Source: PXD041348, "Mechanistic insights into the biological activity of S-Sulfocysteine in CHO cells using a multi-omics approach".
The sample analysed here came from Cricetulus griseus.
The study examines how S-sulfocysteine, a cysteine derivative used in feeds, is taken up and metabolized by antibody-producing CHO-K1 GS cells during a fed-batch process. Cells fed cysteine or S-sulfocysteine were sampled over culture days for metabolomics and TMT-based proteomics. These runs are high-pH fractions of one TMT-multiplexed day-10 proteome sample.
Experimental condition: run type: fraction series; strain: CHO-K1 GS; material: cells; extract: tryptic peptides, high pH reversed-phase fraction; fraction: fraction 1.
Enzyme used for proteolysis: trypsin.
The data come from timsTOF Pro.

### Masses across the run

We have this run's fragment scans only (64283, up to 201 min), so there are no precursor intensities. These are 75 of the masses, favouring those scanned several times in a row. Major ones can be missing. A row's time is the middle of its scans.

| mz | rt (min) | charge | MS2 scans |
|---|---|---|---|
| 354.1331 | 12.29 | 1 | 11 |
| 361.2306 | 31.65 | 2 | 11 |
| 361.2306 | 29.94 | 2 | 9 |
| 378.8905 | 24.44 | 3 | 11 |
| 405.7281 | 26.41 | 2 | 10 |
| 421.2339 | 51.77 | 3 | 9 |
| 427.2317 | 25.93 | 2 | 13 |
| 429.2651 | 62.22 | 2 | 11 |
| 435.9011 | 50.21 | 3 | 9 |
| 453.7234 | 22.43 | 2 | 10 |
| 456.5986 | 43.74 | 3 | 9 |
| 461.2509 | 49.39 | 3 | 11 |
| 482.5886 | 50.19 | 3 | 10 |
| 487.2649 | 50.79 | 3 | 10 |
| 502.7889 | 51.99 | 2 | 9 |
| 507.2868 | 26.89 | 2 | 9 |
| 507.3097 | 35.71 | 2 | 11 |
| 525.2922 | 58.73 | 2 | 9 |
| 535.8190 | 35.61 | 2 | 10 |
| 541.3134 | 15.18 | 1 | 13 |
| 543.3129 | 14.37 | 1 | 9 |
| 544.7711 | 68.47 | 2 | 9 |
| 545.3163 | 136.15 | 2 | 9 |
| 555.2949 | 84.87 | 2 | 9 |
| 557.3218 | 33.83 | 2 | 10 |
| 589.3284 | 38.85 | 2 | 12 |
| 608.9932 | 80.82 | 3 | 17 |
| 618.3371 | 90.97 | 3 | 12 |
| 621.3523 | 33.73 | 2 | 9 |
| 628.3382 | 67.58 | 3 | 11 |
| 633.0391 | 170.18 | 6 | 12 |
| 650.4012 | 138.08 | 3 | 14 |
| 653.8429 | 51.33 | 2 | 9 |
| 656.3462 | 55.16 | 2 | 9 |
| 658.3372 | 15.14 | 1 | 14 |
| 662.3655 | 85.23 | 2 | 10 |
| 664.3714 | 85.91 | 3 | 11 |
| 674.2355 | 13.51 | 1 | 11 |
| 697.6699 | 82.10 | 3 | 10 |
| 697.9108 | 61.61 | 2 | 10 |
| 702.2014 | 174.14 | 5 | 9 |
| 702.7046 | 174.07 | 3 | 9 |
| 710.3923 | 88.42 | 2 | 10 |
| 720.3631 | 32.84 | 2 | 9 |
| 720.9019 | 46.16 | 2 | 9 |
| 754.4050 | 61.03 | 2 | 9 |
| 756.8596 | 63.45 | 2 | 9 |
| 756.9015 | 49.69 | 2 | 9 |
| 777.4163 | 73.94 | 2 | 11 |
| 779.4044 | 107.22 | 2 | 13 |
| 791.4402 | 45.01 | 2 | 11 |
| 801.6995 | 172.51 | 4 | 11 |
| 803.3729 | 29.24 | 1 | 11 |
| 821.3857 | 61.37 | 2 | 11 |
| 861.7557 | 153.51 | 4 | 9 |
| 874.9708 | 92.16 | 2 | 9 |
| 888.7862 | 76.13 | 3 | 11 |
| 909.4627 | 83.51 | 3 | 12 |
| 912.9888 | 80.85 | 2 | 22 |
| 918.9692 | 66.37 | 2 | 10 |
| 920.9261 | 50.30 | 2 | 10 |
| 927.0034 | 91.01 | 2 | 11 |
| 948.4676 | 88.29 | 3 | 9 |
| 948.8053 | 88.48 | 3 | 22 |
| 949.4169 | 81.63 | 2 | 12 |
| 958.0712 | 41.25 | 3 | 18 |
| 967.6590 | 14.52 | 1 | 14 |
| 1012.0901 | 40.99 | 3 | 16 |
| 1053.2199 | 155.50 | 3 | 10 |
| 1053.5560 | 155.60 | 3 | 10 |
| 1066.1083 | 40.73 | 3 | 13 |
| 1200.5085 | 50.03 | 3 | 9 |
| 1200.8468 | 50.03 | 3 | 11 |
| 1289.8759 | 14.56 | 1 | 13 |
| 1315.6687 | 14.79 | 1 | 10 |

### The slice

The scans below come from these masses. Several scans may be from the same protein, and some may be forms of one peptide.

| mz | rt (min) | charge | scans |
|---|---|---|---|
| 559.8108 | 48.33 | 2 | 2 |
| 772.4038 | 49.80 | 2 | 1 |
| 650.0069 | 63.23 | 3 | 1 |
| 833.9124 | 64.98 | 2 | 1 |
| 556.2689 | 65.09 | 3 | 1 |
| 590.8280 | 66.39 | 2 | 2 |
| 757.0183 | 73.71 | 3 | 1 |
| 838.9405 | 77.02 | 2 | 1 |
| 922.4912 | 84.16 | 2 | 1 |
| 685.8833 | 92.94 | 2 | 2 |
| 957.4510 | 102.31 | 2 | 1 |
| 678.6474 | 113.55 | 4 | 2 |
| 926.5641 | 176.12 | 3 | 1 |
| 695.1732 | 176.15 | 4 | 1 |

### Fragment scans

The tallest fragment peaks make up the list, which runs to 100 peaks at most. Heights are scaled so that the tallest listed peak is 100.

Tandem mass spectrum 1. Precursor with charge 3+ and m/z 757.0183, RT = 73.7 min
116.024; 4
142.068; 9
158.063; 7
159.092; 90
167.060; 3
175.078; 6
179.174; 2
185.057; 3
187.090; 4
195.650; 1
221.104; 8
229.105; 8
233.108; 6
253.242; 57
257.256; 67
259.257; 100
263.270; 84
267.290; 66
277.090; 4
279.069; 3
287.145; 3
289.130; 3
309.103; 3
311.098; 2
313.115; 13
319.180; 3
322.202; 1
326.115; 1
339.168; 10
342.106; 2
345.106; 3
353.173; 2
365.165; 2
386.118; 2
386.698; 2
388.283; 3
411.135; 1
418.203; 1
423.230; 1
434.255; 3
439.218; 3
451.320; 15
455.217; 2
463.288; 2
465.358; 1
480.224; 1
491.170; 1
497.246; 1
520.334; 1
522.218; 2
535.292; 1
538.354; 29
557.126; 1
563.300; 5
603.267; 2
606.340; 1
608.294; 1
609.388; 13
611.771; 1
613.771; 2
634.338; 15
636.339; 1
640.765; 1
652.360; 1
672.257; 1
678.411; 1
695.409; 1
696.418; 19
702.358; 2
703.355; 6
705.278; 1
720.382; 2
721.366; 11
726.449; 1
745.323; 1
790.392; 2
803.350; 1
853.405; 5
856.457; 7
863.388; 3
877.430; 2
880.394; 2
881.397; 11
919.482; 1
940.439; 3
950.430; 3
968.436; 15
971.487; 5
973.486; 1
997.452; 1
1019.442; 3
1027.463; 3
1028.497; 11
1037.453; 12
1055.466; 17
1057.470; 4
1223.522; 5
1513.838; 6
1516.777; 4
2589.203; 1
Fragment ions:
immonium W	159.09
y2	538.35
y4	696.42
b7	1055.47
b3	634.34
y1	451.32
b6	968.44
y3	609.39
b7-H2O	1037.45
y7	1028.50
b4	721.37
b5	881.40
y5	856.46
b4-H2O	703.36
b2	563.30
b8-H2O	1223.52
y6	971.49
a5	853.41
b6-H2O	950.43
b1	434.26
b5-H2O	863.39
a7	1027.46
a6	940.44
a3	606.34
y2-H2O	520.33
y4-H2O	678.41
Candidate: (tmtpro)-EEASC(cam)SSWGDC(cam)SASK(tmtpro) (prob. 0.99)
Protein: Ubiquitin-like modifier-activating enzyme 6 (Uba6, A0A8C2LMY7)

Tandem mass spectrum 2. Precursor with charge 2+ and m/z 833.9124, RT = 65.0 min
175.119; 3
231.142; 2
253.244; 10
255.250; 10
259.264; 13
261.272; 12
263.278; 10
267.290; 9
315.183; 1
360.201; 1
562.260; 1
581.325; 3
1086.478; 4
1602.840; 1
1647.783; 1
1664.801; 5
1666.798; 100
Fragment ions:
precursor	1666.80
y10	1086.48
b2	581.33
y1	175.12
y3	360.20
y5	562.26
Candidate: (tmtpro)-FEPPQSDSDGQR (prob. 0.90)
Protein: U2 snRNP-associated SURP motif-containing protein (U2surp, A0A061I1F7)

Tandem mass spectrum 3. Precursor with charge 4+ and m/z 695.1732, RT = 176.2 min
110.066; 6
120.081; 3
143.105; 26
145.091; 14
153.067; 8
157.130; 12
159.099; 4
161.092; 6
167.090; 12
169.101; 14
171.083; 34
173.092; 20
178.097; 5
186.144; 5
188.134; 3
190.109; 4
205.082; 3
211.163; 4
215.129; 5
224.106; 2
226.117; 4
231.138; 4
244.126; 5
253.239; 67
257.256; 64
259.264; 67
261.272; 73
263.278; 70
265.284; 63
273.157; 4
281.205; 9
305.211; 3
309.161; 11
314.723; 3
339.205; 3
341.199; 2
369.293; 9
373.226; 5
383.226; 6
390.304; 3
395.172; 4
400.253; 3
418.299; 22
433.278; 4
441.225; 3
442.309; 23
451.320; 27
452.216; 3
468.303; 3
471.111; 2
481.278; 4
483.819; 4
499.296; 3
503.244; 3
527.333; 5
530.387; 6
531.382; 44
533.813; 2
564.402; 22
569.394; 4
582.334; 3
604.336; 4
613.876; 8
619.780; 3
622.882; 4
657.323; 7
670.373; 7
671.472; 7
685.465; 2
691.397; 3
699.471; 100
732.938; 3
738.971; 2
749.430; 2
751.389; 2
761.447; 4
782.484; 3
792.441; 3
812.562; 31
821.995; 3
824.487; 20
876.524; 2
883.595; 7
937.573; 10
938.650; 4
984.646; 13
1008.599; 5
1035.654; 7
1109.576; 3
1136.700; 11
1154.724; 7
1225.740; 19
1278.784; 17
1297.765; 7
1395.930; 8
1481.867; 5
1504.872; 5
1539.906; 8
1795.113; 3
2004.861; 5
Fragment ions:
b4	699.47
b2	531.38
b5	812.56
y1	451.32
y2	564.40
b1	418.30
y4	824.49
b10-H2O	1225.74
b7	984.65
y5	937.57
b14-H2O	1539.91
b9-H2O	1154.72
b6	883.60
y6	1008.60
a1	390.30
Candidate: (tmtpro)-IIPAIATSTAAVSGLVALEMIK(tmtpro) (prob. 0.99)
Protein: Ubiquitin-like modifier-activating enzyme 6 (Uba6, A0A8C2LMY7)

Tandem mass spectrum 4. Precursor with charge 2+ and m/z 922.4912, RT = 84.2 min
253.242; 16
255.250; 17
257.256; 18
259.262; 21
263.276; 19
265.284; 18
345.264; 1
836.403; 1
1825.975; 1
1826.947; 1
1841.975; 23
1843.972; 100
Fragment ions:
precursor	1843.97
b4	836.40
Candidate: (tmtpro)-C(cam)QQDSDELLK(tmtpro) (prob. 0.60) / none of these (prob. 0.40)
Protein: Ubiquitin-like modifier-activating enzyme 6 (Uba6, A0A8C2LMY7), if the peptide is right

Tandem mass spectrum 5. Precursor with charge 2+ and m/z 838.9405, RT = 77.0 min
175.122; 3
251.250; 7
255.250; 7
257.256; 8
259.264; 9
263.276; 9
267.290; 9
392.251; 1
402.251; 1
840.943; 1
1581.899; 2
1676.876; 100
Fragment ions:
precursor	1676.88
y1	175.12
b1	392.25
y4	402.25
Candidate: (tmtpro)-SPEVLSGGEDGAVR (prob. 0.60) / none of these (prob. 0.40)
Protein: THO complex subunit 6 homolog (Thoc6, G3I021), if the peptide is right

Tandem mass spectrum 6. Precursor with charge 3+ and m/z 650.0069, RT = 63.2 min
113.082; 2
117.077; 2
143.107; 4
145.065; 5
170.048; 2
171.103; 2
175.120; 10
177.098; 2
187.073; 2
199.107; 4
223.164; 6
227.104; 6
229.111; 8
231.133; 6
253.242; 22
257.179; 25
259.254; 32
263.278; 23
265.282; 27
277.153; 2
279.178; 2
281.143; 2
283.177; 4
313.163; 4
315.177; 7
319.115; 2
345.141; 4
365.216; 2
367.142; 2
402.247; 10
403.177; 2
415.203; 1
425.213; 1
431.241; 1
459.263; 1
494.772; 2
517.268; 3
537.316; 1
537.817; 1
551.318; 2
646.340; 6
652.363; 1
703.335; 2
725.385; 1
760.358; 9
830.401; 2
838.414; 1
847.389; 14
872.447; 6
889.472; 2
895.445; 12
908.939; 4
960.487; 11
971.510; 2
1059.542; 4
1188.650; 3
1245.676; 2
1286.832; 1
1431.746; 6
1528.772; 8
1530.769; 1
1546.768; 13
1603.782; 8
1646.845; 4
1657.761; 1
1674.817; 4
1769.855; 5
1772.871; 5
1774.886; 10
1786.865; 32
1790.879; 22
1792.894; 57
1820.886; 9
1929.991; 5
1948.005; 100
Fragment ions:
precursor	1948.01
y9	847.39
b12	1546.77
y10	960.49
y1	175.12
y4	402.25
y8	760.36
y15	1528.77
b13	1603.78
b3-NH3	646.34
b11	1431.75
b5-NH3	872.45
b14	1674.82
y11	1059.54
y5	517.27
b8	1188.65
b5	889.47
b6-NH3	971.51
b6 2+	494.77
y7	703.34
b9	1245.68
b7 2+	551.32
Candidate: (tmtpro)-DRSPEVLSGGEDGAVR (prob. 0.99)
Protein: THO complex subunit 6 homolog (Thoc6, G3I021)

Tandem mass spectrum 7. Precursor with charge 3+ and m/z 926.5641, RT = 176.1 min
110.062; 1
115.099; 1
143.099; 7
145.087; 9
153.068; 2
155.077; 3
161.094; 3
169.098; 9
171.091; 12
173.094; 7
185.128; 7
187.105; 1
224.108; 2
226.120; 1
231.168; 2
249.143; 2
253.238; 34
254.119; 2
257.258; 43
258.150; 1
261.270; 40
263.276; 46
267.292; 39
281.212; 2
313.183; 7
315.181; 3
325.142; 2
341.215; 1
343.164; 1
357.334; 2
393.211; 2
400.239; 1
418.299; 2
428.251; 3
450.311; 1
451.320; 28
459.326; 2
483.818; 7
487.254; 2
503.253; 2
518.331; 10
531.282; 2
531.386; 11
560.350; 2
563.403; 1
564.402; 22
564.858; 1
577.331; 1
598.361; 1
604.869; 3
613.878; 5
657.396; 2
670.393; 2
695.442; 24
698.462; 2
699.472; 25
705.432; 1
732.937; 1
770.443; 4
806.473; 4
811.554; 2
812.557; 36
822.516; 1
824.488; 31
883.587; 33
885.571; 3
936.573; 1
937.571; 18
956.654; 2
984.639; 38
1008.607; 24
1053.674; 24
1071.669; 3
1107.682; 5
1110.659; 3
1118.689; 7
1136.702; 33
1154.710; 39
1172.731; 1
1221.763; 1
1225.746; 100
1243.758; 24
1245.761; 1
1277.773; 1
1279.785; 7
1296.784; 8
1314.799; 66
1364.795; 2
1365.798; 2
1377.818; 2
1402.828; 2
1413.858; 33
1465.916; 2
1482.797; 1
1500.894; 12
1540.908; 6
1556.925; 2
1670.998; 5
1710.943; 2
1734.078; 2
Same neutral mass as scan 3, at another charge and at about the same time. Shared peaks include scan 3's b5, b6, b7, y1, y2, y4, y5 and y6.
Fragment ions:
b10-H2O	1225.75
b11	1314.80
b9-H2O	1154.71
b7	984.64
b5	812.56
b6	883.59
b12	1413.86
y4	824.49
y1	451.32
b4	699.47
y3	695.44
y6	1008.61
b8-H2O	1053.67
b10	1243.76
y2	564.40
y5	937.57
b13	1500.89
b2	531.39
internal-PA	169.10
b11-H2O	1296.78
internal-AI	185.13
y7	1107.68
b15	1671.00
y4-H2O	806.47
b8	1071.67
y10 isotope	1365.80
y10	1364.80
b1	418.30
internal-GLVA	341.22
y9	1277.77
b9	1172.73
Candidate: (tmtpro)-IIPAIATSTAAVSGLVALEMIK(tmtpro) (prob. 0.99)
Protein: Ubiquitin-like modifier-activating enzyme 6 (Uba6, A0A8C2LMY7)

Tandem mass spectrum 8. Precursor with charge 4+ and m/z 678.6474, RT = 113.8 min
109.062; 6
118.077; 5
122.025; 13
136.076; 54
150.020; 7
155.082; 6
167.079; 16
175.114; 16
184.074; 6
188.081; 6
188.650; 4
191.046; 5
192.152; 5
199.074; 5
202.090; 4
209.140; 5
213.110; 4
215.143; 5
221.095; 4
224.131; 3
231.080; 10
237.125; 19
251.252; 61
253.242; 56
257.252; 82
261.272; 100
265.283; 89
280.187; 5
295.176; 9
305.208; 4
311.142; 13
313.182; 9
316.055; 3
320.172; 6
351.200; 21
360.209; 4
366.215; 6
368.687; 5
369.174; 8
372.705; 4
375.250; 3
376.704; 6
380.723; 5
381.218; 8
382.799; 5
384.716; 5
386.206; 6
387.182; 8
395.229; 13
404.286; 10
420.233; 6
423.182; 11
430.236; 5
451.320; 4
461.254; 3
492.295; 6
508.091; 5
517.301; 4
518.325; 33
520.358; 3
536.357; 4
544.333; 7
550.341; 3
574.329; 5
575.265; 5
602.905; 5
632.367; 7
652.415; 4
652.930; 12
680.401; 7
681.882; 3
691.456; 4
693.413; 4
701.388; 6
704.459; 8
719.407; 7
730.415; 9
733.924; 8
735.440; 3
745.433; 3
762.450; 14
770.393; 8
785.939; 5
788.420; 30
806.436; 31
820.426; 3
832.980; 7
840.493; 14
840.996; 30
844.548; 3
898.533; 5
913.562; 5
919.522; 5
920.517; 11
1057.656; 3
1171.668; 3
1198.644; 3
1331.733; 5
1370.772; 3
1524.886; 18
Fragment ions:
immonium Y	136.08
b2	518.33
b5	806.44
b5-H2O	788.42
y11 2+	762.45
y13 2+	840.49
b1	404.29
y10 2+	733.92
y4	704.46
b4	719.41
b3	632.37
b4-H2O	701.39
b6	919.52
y9 2+	652.42
y1	451.32
b9-NH3	1171.67
y7-NH3	1057.66
Candidate: (tmtpro)-VNNSSLIGVGYTQTLRPGVK(tmtpro) (prob. 0.99)
Protein: Non-selective voltage-gated ion channel VDAC2 (Vdac2, G3GWR2)

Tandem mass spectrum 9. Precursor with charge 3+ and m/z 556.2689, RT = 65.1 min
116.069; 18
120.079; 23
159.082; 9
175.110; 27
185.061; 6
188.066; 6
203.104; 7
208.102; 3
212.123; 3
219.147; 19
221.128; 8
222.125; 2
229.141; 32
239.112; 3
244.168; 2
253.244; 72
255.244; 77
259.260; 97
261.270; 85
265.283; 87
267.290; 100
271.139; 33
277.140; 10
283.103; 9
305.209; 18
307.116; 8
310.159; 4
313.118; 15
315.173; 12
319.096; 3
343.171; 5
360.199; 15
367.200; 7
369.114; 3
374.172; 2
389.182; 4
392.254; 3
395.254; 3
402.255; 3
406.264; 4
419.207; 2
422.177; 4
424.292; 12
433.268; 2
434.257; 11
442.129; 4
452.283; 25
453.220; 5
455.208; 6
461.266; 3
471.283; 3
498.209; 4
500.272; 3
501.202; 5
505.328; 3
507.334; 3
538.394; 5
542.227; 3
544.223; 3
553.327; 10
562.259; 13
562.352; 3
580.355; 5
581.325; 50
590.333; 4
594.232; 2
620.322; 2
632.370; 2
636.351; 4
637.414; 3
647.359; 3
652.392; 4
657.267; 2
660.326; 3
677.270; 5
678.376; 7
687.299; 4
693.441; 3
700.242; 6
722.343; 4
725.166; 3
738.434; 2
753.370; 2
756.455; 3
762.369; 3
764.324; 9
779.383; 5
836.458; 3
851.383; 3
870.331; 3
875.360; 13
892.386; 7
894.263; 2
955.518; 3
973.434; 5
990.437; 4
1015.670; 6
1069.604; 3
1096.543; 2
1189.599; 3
Same neutral mass as scan 2, in a different charge state and at about the same time. Shared peaks include scan 2's b2, y3 and y5.
Fragment ions:
b2	581.33
b1	452.28
immonium F	120.08
y3	360.20
y5	562.26
a1	424.29
a2	553.33
y7	764.32
b3	678.38
y3-NH3	343.17
Candidate: (tmtpro)-FEPPQSDSDGQR (prob. 0.99)
Protein: U2 snRNP-associated SURP motif-containing protein (U2surp, A0A061I1F7)

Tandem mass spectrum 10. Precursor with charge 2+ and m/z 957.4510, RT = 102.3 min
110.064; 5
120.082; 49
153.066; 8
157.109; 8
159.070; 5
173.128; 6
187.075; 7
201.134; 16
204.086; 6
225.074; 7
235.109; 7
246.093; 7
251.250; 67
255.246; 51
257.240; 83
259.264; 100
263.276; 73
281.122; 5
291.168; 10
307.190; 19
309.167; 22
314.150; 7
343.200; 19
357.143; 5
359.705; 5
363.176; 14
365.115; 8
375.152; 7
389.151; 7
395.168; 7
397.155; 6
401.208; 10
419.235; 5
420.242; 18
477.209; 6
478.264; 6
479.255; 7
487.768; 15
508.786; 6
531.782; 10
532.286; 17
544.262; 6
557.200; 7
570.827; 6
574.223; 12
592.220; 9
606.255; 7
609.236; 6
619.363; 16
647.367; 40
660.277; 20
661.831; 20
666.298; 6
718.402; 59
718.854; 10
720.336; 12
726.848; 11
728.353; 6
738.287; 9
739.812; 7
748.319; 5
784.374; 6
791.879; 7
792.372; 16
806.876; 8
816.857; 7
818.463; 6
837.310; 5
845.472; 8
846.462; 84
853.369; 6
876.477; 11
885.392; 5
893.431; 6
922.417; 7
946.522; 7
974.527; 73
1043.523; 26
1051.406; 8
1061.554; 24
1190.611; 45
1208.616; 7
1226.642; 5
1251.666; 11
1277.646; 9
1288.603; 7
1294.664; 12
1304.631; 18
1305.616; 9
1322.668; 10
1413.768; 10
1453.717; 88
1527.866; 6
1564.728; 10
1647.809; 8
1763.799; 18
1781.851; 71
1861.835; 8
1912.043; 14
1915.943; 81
Fragment ions:
b10	1453.72
b5	846.46
b6	974.53
b13	1781.85
b4	718.40
immonium F	120.08
b8-H2O	1190.61
b3	647.37
b7	1061.55
b1	420.24
a3	619.36
a9	1294.66
y5-H2O	574.22
b9	1322.67
b11-H2O	1564.73
b9-NH3	1305.62
y9-NH3	1051.41
b8	1208.62
a6	946.52
internal-MEQ	389.15
y2-NH3	187.08
internal-QSFN	477.21
Candidate: (tmtpro)-DNLAQQSFNMEQAN (prob. 0.99)
Protein: Charged multivesicular body protein 5 (Chmp5, A0A8C2MG87)

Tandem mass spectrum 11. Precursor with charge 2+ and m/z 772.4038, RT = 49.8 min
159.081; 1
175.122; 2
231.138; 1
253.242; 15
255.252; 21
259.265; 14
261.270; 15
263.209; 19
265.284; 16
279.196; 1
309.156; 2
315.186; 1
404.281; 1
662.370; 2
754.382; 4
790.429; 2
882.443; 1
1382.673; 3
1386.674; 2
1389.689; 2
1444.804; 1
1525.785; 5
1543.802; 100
Fragment ions:
precursor	1543.80
y7	754.38
b4	790.43
y1	175.12
b3	662.37
b1	404.28
y8	882.44
Candidate: (tmtpro)-VEEQPGEQAPR (prob. 0.90)
Protein: Hepatoma-derived growth factor-related protein 2 (Hdgfl2, A0A9J7K943)

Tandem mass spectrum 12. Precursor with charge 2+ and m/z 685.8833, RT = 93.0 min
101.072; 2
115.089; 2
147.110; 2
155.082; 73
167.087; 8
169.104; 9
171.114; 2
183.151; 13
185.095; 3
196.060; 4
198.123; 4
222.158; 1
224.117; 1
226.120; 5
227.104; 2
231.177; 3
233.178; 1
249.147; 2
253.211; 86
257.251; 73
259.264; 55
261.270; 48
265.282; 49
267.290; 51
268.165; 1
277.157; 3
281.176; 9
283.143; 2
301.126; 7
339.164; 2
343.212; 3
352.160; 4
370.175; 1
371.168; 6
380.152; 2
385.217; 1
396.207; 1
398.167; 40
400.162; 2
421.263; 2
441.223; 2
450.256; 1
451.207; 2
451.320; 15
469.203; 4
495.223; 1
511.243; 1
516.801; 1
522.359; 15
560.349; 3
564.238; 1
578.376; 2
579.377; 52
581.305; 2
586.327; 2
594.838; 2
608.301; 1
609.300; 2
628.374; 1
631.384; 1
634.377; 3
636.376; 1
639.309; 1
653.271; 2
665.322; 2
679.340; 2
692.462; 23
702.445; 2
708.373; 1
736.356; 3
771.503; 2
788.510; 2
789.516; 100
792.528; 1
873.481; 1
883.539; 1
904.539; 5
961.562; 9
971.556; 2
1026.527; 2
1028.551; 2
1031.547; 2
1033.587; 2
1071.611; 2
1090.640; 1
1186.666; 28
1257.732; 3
Fragment ions:
y5	789.52
y3	579.38
internal-PGAGD	398.17
y10	1186.67
y4	692.46
y1	451.32
y2	522.36
y7	961.56
y6	904.54
internal-APG	226.12
b2	185.10
y11	1257.73
y9-H2O	1071.61
b4	339.16
y8 2+	516.80
internal-PGAGDP	495.22
internal-PLG	268.17
b7-H2O	564.24
Candidate: (ac)-AAPGAGDPLGAK(tmtpro) (prob. 0.99)
Protein: Cytochrome c oxidase assembly factor 3 (LOC100761465, G3HLY8)

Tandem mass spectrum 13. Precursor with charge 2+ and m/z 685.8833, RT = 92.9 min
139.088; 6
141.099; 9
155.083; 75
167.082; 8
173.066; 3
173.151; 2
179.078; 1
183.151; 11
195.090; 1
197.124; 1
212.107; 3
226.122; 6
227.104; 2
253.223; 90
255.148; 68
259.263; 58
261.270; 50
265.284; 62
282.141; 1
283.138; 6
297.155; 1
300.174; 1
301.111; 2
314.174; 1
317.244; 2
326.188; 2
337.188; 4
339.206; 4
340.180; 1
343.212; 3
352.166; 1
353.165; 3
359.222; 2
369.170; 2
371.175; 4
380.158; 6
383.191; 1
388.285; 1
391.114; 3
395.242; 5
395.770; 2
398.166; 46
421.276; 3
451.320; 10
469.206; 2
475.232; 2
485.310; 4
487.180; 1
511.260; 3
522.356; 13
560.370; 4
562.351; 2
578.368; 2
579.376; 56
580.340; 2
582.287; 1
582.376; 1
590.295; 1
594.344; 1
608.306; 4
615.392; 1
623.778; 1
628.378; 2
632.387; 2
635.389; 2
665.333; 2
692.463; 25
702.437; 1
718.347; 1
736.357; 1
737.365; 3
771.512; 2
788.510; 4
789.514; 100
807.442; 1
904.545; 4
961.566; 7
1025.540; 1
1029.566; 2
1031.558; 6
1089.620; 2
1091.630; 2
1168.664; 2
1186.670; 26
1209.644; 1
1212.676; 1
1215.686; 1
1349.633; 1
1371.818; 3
Same precursor as scan 12 and at about the same time. The peaks in common include that scan's y1, y2, y3, y4, y5, y6, y7 and y10.
Fragment ions:
y5	789.51
y3	579.38
internal-PGAGD	398.17
y10	1186.67
y4	692.46
y2	522.36
y1	451.32
b2-H2O	167.08
y7	961.57
internal-PGAG	283.14
y6	904.55
y9	1089.62
y3-NH3	562.35
y10-H2O	1168.66
internal-GAGD	301.11
b3	282.14
internal-APGA	297.16
internal-GDPL	383.19
Candidate: (ac)-AAPGAGDPLGAK(tmtpro) (prob. 0.99)
Protein: Cytochrome c oxidase assembly factor 3 (LOC100761465, G3HLY8)

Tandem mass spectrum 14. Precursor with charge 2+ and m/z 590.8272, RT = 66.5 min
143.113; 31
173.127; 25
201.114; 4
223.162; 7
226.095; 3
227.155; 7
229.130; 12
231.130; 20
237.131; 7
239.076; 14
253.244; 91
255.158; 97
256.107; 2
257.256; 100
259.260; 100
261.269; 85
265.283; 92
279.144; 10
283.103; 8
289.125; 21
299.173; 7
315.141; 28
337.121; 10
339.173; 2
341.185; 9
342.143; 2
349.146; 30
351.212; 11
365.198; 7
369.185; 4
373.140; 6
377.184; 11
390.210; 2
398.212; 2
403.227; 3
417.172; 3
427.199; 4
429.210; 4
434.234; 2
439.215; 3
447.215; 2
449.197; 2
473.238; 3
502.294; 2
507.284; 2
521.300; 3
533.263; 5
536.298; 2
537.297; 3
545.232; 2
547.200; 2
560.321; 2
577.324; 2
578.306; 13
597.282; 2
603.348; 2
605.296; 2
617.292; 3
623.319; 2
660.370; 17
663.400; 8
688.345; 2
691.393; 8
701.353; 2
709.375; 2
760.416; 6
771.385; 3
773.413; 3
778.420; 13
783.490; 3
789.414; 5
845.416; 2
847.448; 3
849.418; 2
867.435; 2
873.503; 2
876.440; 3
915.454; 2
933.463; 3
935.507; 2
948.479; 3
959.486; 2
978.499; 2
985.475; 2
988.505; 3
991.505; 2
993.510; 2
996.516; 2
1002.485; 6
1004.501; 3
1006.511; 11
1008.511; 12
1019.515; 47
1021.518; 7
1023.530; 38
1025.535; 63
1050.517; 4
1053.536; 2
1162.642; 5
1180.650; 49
Fragment ions:
precursor	1180.65
y6	660.37
b5	778.42
b3	578.31
a4	663.40
b4	691.39
b5-H2O	760.42
y7	789.41
y3	403.23
y4-NH3	473.24
y7-H2O	771.39
y5	603.35
b6-H2O	873.50
Candidate: (tmtpro)-SEGISLDR (prob. 0.90)
Protein: Hepatoma-derived growth factor-related protein 2 (Hdgfl2, A0A9J7K943)

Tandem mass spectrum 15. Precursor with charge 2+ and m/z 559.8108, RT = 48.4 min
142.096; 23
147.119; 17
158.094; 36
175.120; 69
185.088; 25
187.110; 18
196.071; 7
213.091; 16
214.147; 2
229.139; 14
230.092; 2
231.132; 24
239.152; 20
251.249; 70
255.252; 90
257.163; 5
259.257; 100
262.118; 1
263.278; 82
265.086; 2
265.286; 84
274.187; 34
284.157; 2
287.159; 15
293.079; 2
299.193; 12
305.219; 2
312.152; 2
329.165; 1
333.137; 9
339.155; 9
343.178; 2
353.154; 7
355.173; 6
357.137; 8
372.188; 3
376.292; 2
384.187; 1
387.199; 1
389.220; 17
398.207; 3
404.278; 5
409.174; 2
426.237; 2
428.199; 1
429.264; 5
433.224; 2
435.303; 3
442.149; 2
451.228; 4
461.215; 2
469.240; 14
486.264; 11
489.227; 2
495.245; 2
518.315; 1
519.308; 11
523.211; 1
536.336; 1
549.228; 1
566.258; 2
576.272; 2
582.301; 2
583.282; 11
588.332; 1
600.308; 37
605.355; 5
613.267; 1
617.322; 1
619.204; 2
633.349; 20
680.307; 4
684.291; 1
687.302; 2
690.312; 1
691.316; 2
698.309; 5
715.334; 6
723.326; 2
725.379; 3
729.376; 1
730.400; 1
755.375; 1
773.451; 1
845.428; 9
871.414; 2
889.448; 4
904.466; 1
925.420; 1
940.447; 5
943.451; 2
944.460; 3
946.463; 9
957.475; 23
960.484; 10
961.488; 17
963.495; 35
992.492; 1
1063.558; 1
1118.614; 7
Fragment ions:
y1	175.12
y5	600.31
y1-NH3	158.09
y2	274.19
b3	633.35
y4-NH3	469.24
y4	486.26
b2	519.31
y5-NH3	583.28
b5	845.43
precursor	1118.61
y6	715.33
a3	605.36
y2-NH3	257.16
y6-NH3	698.31
b1	404.28
y3-NH3	372.19
a1	376.29
internal-PDV	312.15
y5-H2O	582.30
b4	730.40
Candidate: (tmtpro)-VDNPDVR (prob. 0.99)
Protein: Hepatoma-derived growth factor-related protein 2 (Hdgfl2, A0A9J7K943)

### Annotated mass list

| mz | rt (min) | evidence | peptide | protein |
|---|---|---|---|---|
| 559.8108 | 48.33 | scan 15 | (tmtpro)-VDNPDVR | Hdgfl2 |
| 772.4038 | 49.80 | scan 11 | (tmtpro)-VEEQPGEQAPR | Hdgfl2 |
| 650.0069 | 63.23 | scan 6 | (tmtpro)-DRSPEVLSGGEDGAVR | Thoc6 |
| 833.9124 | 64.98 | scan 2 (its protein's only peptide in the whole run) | (tmtpro)-FEPPQSDSDGQR | U2surp (rests on one peptide) |
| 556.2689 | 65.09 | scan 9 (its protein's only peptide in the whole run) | (tmtpro)-FEPPQSDSDGQR | U2surp (rests on one peptide) |
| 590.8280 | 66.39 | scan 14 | (tmtpro)-SEGISLDR | Hdgfl2 |
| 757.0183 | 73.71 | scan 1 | (tmtpro)-EEASC(cam)SSWGDC(cam)SASK(tmtpro) | Uba6 |
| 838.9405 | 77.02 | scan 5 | (tmtpro)-SPEVLSGGEDGAVR (uncertain) | Thoc6, if the peptide is right |
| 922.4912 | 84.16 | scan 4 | (tmtpro)-C(cam)QQDSDELLK(tmtpro) (uncertain) | Uba6, if the peptide is right |
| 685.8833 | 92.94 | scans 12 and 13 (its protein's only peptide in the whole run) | (ac)-AAPGAGDPLGAK(tmtpro) | Cytochrome c oxidase assembly factor 3 (G3HLY8) (rests on one peptide) |
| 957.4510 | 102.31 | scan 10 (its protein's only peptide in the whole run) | (tmtpro)-DNLAQQSFNMEQAN | Chmp5 (rests on one peptide) |
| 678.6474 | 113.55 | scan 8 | (tmtpro)-VNNSSLIGVGYTQTLRPGVK(tmtpro) | Vdac2 |
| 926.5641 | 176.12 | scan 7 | (tmtpro)-IIPAIATSTAAVSGLVALEMIK(tmtpro) | Uba6 |
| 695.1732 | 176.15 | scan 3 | (tmtpro)-IIPAIATSTAAVSGLVALEMIK(tmtpro) | Uba6 |

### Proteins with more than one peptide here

- Scans 1, 3 and 7: 2 peptides of Ubiquitin-like modifier-activating enzyme 6 (Uba6, A0A8C2LMY7). These scans cover residues 13-27 and 890-911 of its 1053 residues. Scan 4 may belong here too.
- Scans 11, 14 and 15: 3 peptides of Hepatoma-derived growth factor-related protein 2 (Hdgfl2, A0A9J7K943). These scans cover residues 459-466, 493-499 and 581-591 of its 677 residues.